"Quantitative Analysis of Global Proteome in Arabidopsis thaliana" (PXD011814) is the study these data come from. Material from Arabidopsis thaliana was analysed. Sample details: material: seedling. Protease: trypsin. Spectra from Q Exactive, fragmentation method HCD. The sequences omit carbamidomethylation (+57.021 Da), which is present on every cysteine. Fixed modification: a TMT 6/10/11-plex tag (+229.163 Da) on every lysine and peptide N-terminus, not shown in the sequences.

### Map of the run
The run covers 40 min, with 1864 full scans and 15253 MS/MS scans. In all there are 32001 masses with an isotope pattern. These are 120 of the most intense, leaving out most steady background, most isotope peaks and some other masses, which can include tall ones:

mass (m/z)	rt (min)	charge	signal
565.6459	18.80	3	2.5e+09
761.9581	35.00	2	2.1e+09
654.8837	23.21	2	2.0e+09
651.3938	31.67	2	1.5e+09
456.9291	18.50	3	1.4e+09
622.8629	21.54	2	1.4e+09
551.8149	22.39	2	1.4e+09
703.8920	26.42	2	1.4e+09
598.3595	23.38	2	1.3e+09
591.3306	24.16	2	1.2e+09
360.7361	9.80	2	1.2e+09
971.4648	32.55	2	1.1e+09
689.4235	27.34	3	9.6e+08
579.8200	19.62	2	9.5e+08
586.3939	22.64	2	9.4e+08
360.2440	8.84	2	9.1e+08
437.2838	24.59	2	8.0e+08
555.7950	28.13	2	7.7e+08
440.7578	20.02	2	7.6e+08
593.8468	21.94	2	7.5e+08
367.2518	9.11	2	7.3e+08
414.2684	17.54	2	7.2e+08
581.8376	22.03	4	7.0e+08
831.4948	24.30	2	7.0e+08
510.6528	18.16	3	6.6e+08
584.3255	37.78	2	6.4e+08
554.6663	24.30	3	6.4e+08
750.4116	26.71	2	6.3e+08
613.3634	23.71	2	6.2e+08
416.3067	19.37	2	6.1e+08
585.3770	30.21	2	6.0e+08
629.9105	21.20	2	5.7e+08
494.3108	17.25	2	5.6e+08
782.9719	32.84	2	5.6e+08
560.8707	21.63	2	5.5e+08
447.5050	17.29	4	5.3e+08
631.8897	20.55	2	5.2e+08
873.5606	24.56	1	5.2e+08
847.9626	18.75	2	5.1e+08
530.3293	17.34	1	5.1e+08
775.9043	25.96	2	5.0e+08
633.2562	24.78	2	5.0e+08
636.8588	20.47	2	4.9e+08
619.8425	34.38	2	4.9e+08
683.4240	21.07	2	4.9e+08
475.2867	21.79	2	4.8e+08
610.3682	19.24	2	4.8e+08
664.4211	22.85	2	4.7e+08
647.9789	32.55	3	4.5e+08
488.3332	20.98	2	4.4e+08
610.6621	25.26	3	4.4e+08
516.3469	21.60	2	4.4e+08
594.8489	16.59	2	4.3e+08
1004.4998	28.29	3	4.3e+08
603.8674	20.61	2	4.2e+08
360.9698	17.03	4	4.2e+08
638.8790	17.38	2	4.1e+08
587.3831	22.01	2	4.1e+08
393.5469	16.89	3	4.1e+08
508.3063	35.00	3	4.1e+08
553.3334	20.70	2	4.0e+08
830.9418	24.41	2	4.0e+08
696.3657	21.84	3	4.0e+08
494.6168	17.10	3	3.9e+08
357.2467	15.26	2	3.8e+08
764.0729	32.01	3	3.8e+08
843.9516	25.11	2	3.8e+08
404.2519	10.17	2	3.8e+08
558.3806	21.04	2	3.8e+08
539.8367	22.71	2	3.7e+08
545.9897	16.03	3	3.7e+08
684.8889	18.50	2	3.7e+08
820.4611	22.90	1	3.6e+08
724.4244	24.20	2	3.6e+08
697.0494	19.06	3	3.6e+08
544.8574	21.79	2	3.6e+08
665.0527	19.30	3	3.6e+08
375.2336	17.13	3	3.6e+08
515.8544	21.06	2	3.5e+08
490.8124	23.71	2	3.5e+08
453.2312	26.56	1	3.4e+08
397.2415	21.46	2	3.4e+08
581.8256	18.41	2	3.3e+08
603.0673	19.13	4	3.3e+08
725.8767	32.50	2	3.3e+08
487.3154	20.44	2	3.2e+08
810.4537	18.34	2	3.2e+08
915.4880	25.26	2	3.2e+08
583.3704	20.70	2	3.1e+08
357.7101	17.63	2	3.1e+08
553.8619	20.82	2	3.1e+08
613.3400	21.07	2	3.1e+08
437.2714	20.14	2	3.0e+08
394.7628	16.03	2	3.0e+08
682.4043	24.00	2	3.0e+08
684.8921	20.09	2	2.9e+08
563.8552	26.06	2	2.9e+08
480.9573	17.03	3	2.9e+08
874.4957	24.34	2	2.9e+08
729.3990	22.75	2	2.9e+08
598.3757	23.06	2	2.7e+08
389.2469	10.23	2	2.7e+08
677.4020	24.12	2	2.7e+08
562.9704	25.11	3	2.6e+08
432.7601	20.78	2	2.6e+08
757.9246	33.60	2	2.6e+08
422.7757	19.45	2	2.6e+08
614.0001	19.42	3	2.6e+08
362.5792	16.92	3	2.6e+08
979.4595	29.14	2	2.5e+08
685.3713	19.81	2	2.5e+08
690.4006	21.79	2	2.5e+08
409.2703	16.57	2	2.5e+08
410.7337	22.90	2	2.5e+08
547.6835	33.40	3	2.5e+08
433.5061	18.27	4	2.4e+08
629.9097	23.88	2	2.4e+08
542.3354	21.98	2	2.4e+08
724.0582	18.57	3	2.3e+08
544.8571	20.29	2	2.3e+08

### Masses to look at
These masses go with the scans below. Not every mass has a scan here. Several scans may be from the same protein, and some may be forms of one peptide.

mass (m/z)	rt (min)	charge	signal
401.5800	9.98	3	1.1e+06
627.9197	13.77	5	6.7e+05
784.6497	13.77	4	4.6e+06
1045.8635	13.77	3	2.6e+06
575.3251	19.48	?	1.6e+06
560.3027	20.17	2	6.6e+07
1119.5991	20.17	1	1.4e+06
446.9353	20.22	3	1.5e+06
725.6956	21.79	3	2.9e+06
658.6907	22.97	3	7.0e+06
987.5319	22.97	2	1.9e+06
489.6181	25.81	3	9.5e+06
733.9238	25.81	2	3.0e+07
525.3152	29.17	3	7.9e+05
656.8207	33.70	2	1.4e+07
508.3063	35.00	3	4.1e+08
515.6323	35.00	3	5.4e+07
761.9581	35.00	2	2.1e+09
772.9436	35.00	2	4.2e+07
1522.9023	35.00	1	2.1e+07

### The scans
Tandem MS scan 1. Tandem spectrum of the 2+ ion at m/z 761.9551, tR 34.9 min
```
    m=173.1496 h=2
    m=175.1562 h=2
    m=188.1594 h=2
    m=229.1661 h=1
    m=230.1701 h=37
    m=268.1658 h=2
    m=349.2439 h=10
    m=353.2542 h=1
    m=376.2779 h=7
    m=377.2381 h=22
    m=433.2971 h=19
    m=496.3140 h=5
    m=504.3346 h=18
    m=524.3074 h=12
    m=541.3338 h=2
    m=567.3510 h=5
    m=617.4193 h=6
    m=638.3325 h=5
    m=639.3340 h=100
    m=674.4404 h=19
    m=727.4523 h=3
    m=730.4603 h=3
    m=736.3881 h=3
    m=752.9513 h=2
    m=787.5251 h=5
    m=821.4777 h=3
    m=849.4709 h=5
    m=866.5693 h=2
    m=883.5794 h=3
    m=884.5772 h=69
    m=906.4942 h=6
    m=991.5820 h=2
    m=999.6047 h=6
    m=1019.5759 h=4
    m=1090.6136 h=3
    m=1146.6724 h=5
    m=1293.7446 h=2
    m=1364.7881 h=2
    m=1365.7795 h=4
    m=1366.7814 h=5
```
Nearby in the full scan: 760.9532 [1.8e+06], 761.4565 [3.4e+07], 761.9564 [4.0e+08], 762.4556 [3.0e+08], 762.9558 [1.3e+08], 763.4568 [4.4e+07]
Ion assignments: 230.1701 [tag ion], 268.1658 [int. PLG], 349.2439 [a_1], 376.2779 [y_1], 377.2381 [b_1], 433.2971 [y_2], 496.3140 [a_2], 504.3346 [y_3], 524.3074 [b_2], 617.4193 [y_4], 639.3340 [b_3], 674.4404 [y_5], 736.3881 [b_4], 752.9513 [precursor-H2O++], 787.5251 [y_6], 821.4777 [a_5], 849.4709 [b_5], 884.5772 [y_7], 906.4942 [b_6], 991.5820 [a_7], 999.6047 [y_8], 1019.5759 [b_7], 1090.6136 [b_8], 1146.6724 [y_9]
Peptide: FFDPLGLAGK
Match probability: 99%
Source protein: Chlorophyll a-b binding protein, chloroplastic (AN1_LOCUS1714, A0A654EA44)

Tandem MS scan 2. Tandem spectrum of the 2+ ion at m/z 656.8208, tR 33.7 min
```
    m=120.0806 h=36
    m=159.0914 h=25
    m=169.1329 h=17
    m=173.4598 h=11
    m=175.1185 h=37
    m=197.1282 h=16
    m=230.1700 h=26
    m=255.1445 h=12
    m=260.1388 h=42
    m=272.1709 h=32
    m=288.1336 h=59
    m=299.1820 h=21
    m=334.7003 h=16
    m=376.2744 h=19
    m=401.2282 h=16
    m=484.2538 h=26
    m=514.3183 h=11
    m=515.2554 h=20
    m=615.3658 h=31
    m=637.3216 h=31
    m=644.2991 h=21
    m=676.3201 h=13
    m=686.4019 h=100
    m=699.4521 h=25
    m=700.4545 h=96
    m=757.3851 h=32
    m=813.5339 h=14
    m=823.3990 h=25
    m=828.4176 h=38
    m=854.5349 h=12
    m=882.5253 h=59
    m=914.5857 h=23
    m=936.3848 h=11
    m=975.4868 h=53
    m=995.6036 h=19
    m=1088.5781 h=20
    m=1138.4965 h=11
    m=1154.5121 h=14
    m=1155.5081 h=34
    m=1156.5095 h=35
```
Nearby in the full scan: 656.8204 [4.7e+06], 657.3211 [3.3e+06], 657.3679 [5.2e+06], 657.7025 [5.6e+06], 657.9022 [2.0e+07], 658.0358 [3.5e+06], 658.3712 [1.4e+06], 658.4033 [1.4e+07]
Ion assignments: 120.0806 [imm F], 159.0914 [imm W], 175.1185 [y_1], 230.1700 [tag ion], 637.3216 [b_3], 676.3201 [y_4], 823.3990 [b_4]
Peptide: FMEWWER
Match probability: 98%
Source protein: Succinate dehydrogenase subunit 6, mitochondrial (SDH6, Q941A6)
Likely interfering peptide: GNITAPVIFALENEPR/3 at m/z 657.37, with 272.1709 [y_2], 514.3183 [b_3], 515.2554 [y_4], 615.3658 [b_4], 644.2991 [y_5], 686.4019 [b_5], 757.3851 [y_6], 828.4176 [y_7], 882.5253 [b_7], 975.4868 [y_8], 995.6036 [b_8], 1088.5781 [y_9]

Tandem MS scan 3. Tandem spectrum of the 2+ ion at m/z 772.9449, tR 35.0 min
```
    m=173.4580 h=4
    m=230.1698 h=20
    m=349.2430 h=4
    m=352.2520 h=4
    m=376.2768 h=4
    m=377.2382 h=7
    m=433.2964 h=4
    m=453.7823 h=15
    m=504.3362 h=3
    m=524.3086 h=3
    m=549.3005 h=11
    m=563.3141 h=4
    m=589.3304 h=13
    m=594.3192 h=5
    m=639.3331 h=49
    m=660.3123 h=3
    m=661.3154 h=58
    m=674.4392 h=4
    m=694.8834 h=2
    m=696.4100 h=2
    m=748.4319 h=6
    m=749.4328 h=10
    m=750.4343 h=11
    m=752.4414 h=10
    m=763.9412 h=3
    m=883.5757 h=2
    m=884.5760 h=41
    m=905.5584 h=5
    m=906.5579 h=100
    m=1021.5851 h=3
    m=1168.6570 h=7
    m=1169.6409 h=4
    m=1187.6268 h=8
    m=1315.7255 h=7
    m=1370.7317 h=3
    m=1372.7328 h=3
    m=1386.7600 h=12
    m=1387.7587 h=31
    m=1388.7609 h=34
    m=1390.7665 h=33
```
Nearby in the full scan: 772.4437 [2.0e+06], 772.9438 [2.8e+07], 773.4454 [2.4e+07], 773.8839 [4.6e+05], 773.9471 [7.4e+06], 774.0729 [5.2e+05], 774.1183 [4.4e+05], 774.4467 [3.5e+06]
Against scan 1, the neutral mass is about 21.98 Da heavier. Recurring here: that scan's b_1, b_2, y_1, y_2, y_3, y_5 and y_7. Moved by the same mass: that scan's b_3 to 661.3154, y_8 to 1021.5851, y_9 to 1168.6570.
Ion assignments: 230.1698 [tag ion], 349.2430 [a_1], 376.2768 [y_1], 377.2382 [b_1], 433.2964 [y_2], 504.3362 [y_3], 524.3086 [b_2], 661.3154 [b_3], 674.4392 [y_5], 763.9412 [precursor-H2O++], 884.5760 [y_7], 1021.5851 [y_8], 1168.6570 [y_9]
Peptide: FFDPLGLAGK with a sodium ion in place of a proton (+21.982 Da) (unlocalised)
Match probability: 90%
Source protein: Chlorophyll a-b binding protein, chloroplastic (AN1_LOCUS1714, A0A654EA44)

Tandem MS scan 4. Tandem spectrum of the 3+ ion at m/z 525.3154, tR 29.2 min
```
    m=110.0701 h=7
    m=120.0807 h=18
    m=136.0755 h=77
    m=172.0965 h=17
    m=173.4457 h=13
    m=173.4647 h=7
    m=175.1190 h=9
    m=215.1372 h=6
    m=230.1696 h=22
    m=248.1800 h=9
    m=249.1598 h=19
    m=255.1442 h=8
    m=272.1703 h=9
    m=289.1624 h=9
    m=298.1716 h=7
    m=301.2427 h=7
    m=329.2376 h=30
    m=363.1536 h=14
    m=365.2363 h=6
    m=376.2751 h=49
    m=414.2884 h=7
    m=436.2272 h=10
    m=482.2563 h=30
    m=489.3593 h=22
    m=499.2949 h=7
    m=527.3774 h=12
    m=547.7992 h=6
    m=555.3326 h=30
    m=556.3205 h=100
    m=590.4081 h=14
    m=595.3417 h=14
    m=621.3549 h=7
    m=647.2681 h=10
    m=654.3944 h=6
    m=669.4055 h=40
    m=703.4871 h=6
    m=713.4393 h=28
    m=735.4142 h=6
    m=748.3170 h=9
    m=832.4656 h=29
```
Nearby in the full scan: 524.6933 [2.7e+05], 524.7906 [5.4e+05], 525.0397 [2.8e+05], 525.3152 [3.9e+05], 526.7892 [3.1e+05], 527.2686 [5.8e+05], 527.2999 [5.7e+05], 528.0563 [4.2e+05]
Ion assignments: 110.0701 [imm H], 120.0807 [imm F], 230.1696 [tag ion], 298.1716 [b_3++], 376.2751 [y_1], 436.2272 [b_5++], 482.2563 [b_2], 489.3593 [y_2], 590.4081 [y_3], 595.3417 [b_3], 703.4871 [y_4]
Peptide: DHLFELTLK
Match probability: 99%
Source protein: Calmodulin-binding transcription activator 5 (CAMTA5, O23463)

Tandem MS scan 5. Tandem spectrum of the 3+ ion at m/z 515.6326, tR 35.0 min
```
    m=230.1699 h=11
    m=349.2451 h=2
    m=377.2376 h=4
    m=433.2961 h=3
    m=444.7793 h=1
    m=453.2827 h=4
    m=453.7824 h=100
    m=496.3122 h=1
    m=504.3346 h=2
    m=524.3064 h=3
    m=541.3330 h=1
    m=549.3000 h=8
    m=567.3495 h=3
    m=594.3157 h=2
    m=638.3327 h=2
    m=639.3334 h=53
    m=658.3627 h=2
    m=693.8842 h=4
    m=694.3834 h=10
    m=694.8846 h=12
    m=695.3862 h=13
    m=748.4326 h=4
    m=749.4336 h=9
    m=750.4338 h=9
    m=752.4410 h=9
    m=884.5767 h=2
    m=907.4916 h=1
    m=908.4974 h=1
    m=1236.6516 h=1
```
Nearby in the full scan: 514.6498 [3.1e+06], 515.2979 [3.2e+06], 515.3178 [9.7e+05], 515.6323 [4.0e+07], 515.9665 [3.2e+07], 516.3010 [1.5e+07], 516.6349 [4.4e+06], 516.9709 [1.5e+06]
Ion assignments: 230.1699 [tag ion], 349.2451 [a_1], 377.2376 [b_1], 433.2961 [y_2], 496.3122 [a_2], 504.3346 [y_3], 524.3064 [b_2], 884.5767 [y_7]
Peptide: FFDPLGLAGK + a sodium ion in place of a proton (+21.982 Da) (site open)
Match probability: 40%
Also possible: another sequence or form - 60%
Source protein: Chlorophyll a-b binding protein, chloroplastic (AN1_LOCUS1714, A0A654EA44), if the peptide is right

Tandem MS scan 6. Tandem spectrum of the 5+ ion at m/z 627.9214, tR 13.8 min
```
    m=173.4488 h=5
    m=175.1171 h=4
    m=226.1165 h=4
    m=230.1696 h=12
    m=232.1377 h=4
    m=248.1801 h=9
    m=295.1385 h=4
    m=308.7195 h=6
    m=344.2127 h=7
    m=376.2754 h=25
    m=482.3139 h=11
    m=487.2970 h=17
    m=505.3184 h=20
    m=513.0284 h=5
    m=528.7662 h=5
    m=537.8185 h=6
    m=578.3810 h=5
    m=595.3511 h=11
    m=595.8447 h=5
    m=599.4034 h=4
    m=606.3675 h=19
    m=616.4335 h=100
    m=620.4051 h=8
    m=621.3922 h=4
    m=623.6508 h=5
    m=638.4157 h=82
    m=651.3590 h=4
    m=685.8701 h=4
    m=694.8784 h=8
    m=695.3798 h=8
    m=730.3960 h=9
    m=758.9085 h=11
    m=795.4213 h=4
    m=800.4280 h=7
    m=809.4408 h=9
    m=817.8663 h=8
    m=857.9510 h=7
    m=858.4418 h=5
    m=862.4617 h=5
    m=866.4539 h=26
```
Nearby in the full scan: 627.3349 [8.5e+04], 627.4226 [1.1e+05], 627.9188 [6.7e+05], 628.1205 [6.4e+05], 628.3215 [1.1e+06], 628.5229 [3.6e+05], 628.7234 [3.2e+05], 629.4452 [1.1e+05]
Ion assignments: 226.1165 [int. PGA], 230.1696 [tag ion], 344.2127 [b_1], 376.2754 [y_1], 487.2970 [b_6++], 505.3184 [y_2], 606.3675 [y_3], 651.3590 [b_10++], 685.8701 [b_11-H2O++], 694.8784 [b_11++], 695.3798 [b_11++ 13C], 730.3960 [b_12++], 758.9085 [b_13++], 800.4280 [b_14-H2O++], 809.4408 [b_14++], 866.4539 [b_15++]
Peptide: NAGGSKPSSGSAGTNPGASAGGN[+0.9840]GETEK
Match probability: 85%
Also possible: another sequence or form - 15%
Source protein: Jacalin-related lectin 5 (JAL5, Q9ZU23)

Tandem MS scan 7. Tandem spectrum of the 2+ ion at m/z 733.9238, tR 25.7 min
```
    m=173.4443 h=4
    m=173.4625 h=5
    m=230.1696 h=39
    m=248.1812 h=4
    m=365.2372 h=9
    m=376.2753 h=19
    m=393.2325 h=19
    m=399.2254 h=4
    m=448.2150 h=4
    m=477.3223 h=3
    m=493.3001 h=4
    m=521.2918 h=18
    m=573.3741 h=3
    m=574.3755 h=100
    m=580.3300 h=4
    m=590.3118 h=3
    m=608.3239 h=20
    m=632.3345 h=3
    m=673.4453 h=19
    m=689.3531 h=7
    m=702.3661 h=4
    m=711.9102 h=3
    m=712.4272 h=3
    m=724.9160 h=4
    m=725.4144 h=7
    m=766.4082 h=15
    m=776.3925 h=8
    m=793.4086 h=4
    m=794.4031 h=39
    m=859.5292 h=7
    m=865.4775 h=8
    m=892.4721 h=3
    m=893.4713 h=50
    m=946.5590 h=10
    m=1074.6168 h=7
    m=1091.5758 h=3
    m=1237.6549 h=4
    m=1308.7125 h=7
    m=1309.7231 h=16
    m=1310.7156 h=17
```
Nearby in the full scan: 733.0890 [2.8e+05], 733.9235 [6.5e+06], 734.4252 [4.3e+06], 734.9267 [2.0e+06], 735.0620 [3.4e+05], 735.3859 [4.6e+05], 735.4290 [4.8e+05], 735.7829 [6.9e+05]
Ion assignments: 230.1696 [tag ion], 365.2372 [a_1], 376.2753 [y_1], 393.2325 [b_1], 477.3223 [y_2], 493.3001 [a_2], 521.2918 [b_2], 574.3755 [y_3], 580.3300 [a_3], 590.3118 [b_3-H2O], 608.3239 [b_3], 673.4453 [y_4], 724.9160 [precursor-H2O++], 725.4144 [precursor-NH3++], 766.4082 [a_4], 776.3925 [b_4-H2O], 794.4031 [b_4], 859.5292 [y_5], 865.4775 [a_5], 893.4713 [b_5], 946.5590 [y_6], 1074.6168 [y_7], 1091.5758 [b_7]
Peptide: YQSWVPTK
Match probability: 99%
Source protein: Probable NADH dehydrogenase [ubiquinone] 1 alpha subcomplex subunit 12 (At3g03100, Q9M9M9)

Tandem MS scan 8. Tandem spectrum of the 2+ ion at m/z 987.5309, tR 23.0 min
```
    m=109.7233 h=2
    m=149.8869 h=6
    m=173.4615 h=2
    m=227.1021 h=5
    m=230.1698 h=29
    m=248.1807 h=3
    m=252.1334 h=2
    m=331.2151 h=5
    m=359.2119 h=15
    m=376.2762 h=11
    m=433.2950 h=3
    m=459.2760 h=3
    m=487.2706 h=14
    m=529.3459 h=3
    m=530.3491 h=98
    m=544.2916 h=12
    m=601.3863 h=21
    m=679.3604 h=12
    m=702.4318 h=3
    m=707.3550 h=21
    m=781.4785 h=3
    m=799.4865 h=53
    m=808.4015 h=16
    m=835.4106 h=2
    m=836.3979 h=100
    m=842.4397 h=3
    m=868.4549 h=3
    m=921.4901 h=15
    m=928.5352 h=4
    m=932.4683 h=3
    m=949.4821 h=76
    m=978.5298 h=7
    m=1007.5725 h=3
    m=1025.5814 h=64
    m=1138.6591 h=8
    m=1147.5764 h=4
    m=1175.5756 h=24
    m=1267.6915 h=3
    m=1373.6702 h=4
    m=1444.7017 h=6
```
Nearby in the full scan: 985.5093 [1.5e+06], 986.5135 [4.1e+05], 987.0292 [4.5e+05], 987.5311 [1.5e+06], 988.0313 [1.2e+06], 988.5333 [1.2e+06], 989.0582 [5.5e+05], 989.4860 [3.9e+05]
Ion assignments: 227.1021 [int. PE], 230.1698 [tag ion], 331.2151 [a_1], 359.2119 [b_1], 376.2762 [y_1], 433.2950 [y_2], 459.2760 [a_2], 487.2706 [b_2], 530.3491 [y_3], 544.2916 [b_3], 601.3863 [y_4], 679.3604 [a_4], 702.4318 [y_5], 707.3550 [b_4], 781.4785 [y_6-H2O], 799.4865 [y_6], 808.4015 [a_5], 836.3979 [b_5], 921.4901 [a_6], 928.5352 [y_7], 949.4821 [b_6], 978.5298 [precursor-H2O++], 1007.5725 [y_8-H2O], 1025.5814 [y_8], 1138.6591 [y_9], 1147.5764 [a_8], 1175.5756 [b_8], 1373.6702 [b_10], 1444.7017 [b_11]
Peptide: EQGYEIPEPTAPGK
Match probability: 99%
Source protein: Heme oxygenase 1, chloroplastic (HO1, O48782)

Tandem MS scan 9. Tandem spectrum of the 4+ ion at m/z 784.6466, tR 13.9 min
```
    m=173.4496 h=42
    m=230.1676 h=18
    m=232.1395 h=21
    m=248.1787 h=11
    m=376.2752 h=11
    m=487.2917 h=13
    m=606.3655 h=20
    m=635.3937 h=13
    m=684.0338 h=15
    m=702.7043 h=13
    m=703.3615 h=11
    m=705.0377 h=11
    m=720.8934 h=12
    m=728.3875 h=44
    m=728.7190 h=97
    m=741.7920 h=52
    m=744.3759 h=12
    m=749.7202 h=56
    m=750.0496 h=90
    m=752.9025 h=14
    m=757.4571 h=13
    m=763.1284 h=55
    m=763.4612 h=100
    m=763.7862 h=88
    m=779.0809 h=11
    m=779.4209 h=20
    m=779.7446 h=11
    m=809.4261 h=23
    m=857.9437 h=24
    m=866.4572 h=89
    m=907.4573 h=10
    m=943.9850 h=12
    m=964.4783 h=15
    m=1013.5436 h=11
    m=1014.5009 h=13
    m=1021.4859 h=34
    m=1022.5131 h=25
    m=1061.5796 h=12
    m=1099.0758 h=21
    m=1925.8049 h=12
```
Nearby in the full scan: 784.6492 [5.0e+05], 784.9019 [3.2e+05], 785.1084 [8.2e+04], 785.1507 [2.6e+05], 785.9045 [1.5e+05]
Same neutral mass as scan 6, in a different charge state and at about the same time. Shared peaks include scan 6's b_6++, b_14++, b_15++, y_1 and y_3.
Ion assignments: 230.1676 [tag ion], 376.2752 [y_1], 487.2917 [b_6++], 606.3655 [y_3], 809.4261 [b_14++], 857.9437 [b_15-NH3++], 866.4572 [b_15++], 907.4573 [y_6], 964.4783 [y_7], 1021.4859 [y_8], 1022.5131 [b_19++]
Peptide: NAGGSKPSSGSAGTNPGASAGGN[+0.9840]GETEK
Match probability: 85%
Also possible: another sequence or form - 15%
Source protein: Jacalin-related lectin 5 (JAL5, Q9ZU23)

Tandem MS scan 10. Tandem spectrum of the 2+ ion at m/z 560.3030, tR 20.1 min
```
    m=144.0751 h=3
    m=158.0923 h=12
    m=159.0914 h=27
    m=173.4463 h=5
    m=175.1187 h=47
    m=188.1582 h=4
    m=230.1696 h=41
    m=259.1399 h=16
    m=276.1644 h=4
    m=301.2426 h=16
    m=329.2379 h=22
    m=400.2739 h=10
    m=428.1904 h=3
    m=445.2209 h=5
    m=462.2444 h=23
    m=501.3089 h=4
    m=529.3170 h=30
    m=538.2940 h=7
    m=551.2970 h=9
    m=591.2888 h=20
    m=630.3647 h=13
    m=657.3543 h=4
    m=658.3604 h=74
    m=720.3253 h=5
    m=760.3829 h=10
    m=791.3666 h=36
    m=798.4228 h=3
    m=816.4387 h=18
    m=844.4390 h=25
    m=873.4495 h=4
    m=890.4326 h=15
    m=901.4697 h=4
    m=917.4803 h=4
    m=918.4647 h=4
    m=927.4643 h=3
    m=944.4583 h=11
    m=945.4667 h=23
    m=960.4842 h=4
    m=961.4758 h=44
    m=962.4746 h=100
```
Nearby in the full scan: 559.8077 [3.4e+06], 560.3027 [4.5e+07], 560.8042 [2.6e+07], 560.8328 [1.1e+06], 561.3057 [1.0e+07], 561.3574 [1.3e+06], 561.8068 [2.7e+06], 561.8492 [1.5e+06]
Ion assignments: 158.0923 [y_1-NH3], 159.0914 [imm W], 175.1187 [y_1], 230.1696 [tag ion], 259.1399 [y_2-NH3], 276.1644 [y_2], 301.2426 [a_1], 329.2379 [b_1], 400.2739 [b_2], 445.2209 [y_3-NH3], 462.2444 [y_3], 529.3170 [b_3], 551.2970 [precursor-H2O++], 591.2888 [y_4], 630.3647 [a_4], 658.3604 [b_4], 720.3253 [y_5], 791.3666 [y_6], 816.4387 [a_5], 844.4390 [b_5]
Peptide: VAEEWTR
Match probability: 99%
Source protein: Heme oxygenase 1, chloroplastic (HO1, O48782)

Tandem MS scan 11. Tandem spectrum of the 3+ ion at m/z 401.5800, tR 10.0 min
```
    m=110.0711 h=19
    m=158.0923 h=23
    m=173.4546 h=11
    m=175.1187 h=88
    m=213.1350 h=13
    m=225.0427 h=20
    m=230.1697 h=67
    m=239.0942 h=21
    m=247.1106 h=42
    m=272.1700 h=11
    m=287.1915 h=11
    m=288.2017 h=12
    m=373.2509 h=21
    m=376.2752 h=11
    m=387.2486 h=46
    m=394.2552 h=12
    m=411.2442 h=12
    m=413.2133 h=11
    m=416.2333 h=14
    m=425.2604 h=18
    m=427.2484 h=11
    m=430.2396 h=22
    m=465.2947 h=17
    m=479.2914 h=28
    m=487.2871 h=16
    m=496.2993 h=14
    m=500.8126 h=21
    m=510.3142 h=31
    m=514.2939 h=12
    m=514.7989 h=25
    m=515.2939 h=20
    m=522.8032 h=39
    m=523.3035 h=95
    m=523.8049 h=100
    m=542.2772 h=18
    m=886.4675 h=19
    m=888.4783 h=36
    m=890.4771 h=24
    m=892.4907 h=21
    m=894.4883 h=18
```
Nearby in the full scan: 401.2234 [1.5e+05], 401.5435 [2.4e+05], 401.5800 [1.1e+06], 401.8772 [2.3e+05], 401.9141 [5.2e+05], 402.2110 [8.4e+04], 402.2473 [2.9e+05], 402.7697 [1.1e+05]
Ion assignments: 158.0923 [y_1-NH3], 175.1187 [y_1], 230.1697 [tag ion], 287.1915 [b_1], 387.2486 [b_3++], 394.2552 [y_5++], 413.2133 [y_4-NH3], 416.2333 [b_2], 430.2396 [y_4], 479.2914 [b_5++]
Peptide: GEKPSAR
Match probability: 85%
Also possible: another sequence or form - 15%
Source protein: thiohydroximate-O-sulfate sulfate/sulfur-lyase (nitrile-forming) (AT9943_LOCUS10409, A0A7G2EIY8)

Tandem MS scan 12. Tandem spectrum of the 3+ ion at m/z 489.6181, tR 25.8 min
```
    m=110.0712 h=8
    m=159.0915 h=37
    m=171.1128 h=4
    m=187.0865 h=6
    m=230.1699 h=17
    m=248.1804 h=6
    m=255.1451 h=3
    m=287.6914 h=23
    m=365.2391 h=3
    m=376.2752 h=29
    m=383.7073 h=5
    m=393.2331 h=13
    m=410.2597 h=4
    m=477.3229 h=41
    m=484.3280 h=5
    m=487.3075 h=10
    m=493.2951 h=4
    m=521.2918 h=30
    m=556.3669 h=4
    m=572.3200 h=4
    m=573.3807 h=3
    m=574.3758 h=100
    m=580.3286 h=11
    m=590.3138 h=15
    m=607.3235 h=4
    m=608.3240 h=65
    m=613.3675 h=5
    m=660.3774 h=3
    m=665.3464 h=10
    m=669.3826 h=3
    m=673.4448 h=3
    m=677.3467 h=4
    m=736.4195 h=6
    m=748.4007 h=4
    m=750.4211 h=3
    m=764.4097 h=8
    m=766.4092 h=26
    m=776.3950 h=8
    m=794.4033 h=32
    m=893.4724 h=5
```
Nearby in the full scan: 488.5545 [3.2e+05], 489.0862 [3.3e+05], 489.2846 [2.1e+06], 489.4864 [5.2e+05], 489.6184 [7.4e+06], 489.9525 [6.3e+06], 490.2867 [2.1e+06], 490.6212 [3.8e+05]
Same neutral mass as scan 7, at another charge and at about the same time. Recurring here: scan 7's b_2, b_3, b_4, b_5, y_1, y_2, y_3 and y_4.
Ion assignments: 159.0915 [imm W], 230.1699 [tag ion], 287.6914 [y_3++], 365.2391 [a_1], 376.2752 [y_1], 393.2331 [b_1], 477.3229 [y_2], 493.2951 [a_2], 521.2918 [b_2], 556.3669 [y_3-H2O], 574.3758 [y_3], 580.3286 [a_3], 590.3138 [b_3-H2O], 608.3240 [b_3], 673.4448 [y_4], 766.4092 [a_4], 776.3950 [b_4-H2O], 794.4033 [b_4], 893.4724 [b_5]
Peptide: YQSWVPTK
Match probability: 99%
Source protein: Probable NADH dehydrogenase [ubiquinone] 1 alpha subcomplex subunit 12 (At3g03100, Q9M9M9)

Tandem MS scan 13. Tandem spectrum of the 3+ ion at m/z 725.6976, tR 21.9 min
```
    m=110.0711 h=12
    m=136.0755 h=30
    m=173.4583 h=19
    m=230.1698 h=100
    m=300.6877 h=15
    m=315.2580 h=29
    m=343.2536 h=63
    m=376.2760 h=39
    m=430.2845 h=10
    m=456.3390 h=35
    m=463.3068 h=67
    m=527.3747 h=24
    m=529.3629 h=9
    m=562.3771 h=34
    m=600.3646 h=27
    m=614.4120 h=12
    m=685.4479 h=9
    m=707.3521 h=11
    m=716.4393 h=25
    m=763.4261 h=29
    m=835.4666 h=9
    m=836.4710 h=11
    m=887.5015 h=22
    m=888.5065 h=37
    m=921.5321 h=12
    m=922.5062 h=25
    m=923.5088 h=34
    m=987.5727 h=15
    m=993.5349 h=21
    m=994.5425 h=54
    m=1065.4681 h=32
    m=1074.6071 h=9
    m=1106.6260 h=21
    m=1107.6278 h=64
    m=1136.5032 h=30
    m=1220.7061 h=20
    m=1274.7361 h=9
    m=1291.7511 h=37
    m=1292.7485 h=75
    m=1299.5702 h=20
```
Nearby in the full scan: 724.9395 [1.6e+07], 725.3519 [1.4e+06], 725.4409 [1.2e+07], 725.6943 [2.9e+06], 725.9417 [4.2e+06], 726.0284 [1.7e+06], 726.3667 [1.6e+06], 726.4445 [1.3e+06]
Ion assignments: 110.0711 [imm H], 136.0755 [imm Y], 230.1698 [tag ion], 300.6877 [y_3++], 376.2760 [y_1], 463.3068 [y_2], 600.3646 [y_3], 707.3521 [b_4], 763.4261 [y_4], 1065.4681 [b_8], 1136.5032 [b_9], 1299.5702 [b_10]
Peptide: ENFSGEGDAYIYHSK
Match probability: 99%
Source protein: Probable NADH dehydrogenase [ubiquinone] 1 alpha subcomplex subunit 12 (At3g03100, Q9M9M9)

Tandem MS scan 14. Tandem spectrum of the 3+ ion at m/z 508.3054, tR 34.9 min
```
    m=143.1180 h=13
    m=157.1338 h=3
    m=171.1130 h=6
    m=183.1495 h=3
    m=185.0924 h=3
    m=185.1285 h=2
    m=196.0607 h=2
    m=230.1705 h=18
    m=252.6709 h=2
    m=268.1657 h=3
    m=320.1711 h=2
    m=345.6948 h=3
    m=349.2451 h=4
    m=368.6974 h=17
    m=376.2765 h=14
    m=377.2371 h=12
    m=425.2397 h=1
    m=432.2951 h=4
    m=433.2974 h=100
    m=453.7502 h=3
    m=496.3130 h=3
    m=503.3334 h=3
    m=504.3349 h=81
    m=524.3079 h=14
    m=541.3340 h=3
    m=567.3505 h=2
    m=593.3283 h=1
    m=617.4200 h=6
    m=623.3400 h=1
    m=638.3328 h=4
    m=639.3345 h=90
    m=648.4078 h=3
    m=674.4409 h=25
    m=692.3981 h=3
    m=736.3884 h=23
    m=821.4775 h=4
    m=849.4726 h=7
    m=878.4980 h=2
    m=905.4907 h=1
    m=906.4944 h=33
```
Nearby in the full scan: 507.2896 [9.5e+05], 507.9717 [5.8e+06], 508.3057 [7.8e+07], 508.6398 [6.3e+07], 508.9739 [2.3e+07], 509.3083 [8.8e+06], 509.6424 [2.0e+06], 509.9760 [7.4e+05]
Same neutral mass as scan 1, at another charge and at about the same time. Shared peaks include scan 1's b_4, b_5, b_6, y_1, y_2, y_3, y_4 and y_5.
Ion assignments: 143.1180 [int. LG-CO], 157.1338 [int. LA-CO], 171.1130 [int. LG], 185.1285 [int. LA], 230.1705 [tag ion], 252.6709 [y_3++], 268.1657 [int. PLG], 349.2451 [a_1], 376.2765 [y_1], 377.2371 [b_1], 433.2974 [y_2], 496.3130 [a_2], 504.3349 [y_3], 524.3079 [b_2], 617.4200 [y_4], 639.3345 [b_3], 674.4409 [y_5], 736.3884 [b_4], 821.4775 [a_5], 849.4726 [b_5], 878.4980 [a_6], 906.4944 [b_6]
Peptide: FFDPLGLAGK
Match probability: 99%
Source protein: Chlorophyll a-b binding protein, chloroplastic (AN1_LOCUS1714, A0A654EA44)

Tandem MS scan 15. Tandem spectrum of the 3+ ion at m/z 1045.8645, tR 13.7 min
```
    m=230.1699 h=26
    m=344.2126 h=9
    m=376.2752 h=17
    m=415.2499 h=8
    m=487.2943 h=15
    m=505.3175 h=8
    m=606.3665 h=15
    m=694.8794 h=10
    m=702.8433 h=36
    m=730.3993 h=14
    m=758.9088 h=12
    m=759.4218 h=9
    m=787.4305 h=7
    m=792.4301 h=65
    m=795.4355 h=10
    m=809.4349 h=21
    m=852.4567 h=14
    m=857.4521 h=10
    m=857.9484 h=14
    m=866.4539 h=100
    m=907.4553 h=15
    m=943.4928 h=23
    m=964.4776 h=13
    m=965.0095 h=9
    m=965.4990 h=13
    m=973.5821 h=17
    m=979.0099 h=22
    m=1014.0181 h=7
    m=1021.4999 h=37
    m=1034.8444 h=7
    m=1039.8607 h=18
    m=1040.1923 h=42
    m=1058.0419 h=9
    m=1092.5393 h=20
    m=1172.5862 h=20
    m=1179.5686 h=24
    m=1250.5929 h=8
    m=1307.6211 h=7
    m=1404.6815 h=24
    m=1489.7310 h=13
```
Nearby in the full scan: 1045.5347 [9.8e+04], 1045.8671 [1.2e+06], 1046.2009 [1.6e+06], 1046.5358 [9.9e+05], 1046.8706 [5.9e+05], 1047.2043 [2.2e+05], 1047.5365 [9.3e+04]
Same neutral mass as scan 6, at another charge and at about the same time. Shared peaks include that scan's b_11++, b_12++, b_13++, b_14++, b_15++, y_1, y_2 and y_3.
Ion assignments: 230.1699 [tag ion], 344.2126 [b_1], 376.2752 [y_1], 415.2499 [b_2], 487.2943 [b_6++], 505.3175 [y_2], 606.3665 [y_3], 694.8794 [b_11++], 702.8433 [y_13++], 730.3993 [b_12++], 758.9088 [b_13++], 792.4301 [y_5], 809.4349 [b_14++], 857.4521 [b_15-H2O++], 857.9484 [b_15-NH3++], 866.4539 [b_15++], 907.4553 [y_6], 943.4928 [b_17++], 964.4776 [y_7], 973.5821 [b_6], 979.0099 [b_18++], 1014.0181 [b_19-NH3++], 1021.4999 [y_8], 1039.8607 [precursor-H2O+++], 1040.1923 [precursor-NH3+++], 1058.0419 [b_20++], 1092.5393 [y_9], 1172.5862 [b_23++], 1179.5686 [y_10], 1307.6211 [y_12], 1404.6815 [y_13]
Peptide: NAGGSKPSSGSAGTNPGASAGGN[+0.9840]GETEK
Match probability: 99%
Source protein: Jacalin-related lectin 5 (JAL5, Q9ZU23)

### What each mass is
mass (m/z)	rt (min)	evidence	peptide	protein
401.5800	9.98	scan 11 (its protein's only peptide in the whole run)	GEKPSAR	thiohydroximate-O-sulfate sulfate/sulfur-lyase (nitrile-forming) (A0A7G2EIY8) (rests on one peptide)
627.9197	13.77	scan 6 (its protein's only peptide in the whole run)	NAGGSKPSSGSAGTNPGASAGGN[+0.9840]GETEK	JAL5 (rests on one peptide)
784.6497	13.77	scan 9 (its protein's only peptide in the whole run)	NAGGSKPSSGSAGTNPGASAGGN[+0.9840]GETEK	JAL5 (rests on one peptide)
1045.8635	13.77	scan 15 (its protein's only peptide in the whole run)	NAGGSKPSSGSAGTNPGASAGGN[+0.9840]GETEK	JAL5 (rests on one peptide)
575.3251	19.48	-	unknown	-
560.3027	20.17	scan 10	VAEEWTR	HO1
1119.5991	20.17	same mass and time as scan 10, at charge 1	VAEEWTR	HO1
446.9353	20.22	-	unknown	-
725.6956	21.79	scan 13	ENFSGEGDAYIYHSK	At3g03100
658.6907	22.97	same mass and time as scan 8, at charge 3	EQGYEIPEPTAPGK	HO1
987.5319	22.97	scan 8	EQGYEIPEPTAPGK	HO1
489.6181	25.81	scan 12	YQSWVPTK	At3g03100
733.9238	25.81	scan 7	YQSWVPTK	At3g03100
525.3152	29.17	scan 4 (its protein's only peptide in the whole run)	DHLFELTLK	CAMTA5 (rests on one peptide)
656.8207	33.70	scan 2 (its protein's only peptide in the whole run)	FMEWWER	SDH6 (rests on one peptide)
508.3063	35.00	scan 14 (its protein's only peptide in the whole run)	FFDPLGLAGK	Chlorophyll a-b binding protein, chloroplastic (A0A654EA44) (rests on one peptide)
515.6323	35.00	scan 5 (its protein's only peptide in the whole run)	FFDPLGLAGK with a sodium ion in place of a proton (+21.982 Da) (unlocalised) (only a guess)	Chlorophyll a-b binding protein, chloroplastic (A0A654EA44), if the peptide is right (rests on one peptide)
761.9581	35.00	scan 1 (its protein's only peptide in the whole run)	FFDPLGLAGK	Chlorophyll a-b binding protein, chloroplastic (A0A654EA44) (rests on one peptide)
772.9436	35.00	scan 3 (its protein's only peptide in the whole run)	FFDPLGLAGK with a sodium ion in place of a proton (+21.982 Da) (unlocalised)	Chlorophyll a-b binding protein, chloroplastic (A0A654EA44) (rests on one peptide)
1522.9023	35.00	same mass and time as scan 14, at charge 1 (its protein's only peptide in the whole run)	FFDPLGLAGK	Chlorophyll a-b binding protein, chloroplastic (A0A654EA44) (rests on one peptide)

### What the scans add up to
- Scans 7, 12 and 13: 2 peptides of Probable NADH dehydrogenase [ubiquinone] 1 alpha subcomplex subunit 12 (At3g03100, Q9M9M9). These scans cover residues 122-136 and 150-157 of its 159 residues.
- Scans 8 and 10: 2 peptides of Heme oxygenase 1, chloroplastic (HO1, O48782). These scans cover residues 165-178 and 250-256 of its 282 residues.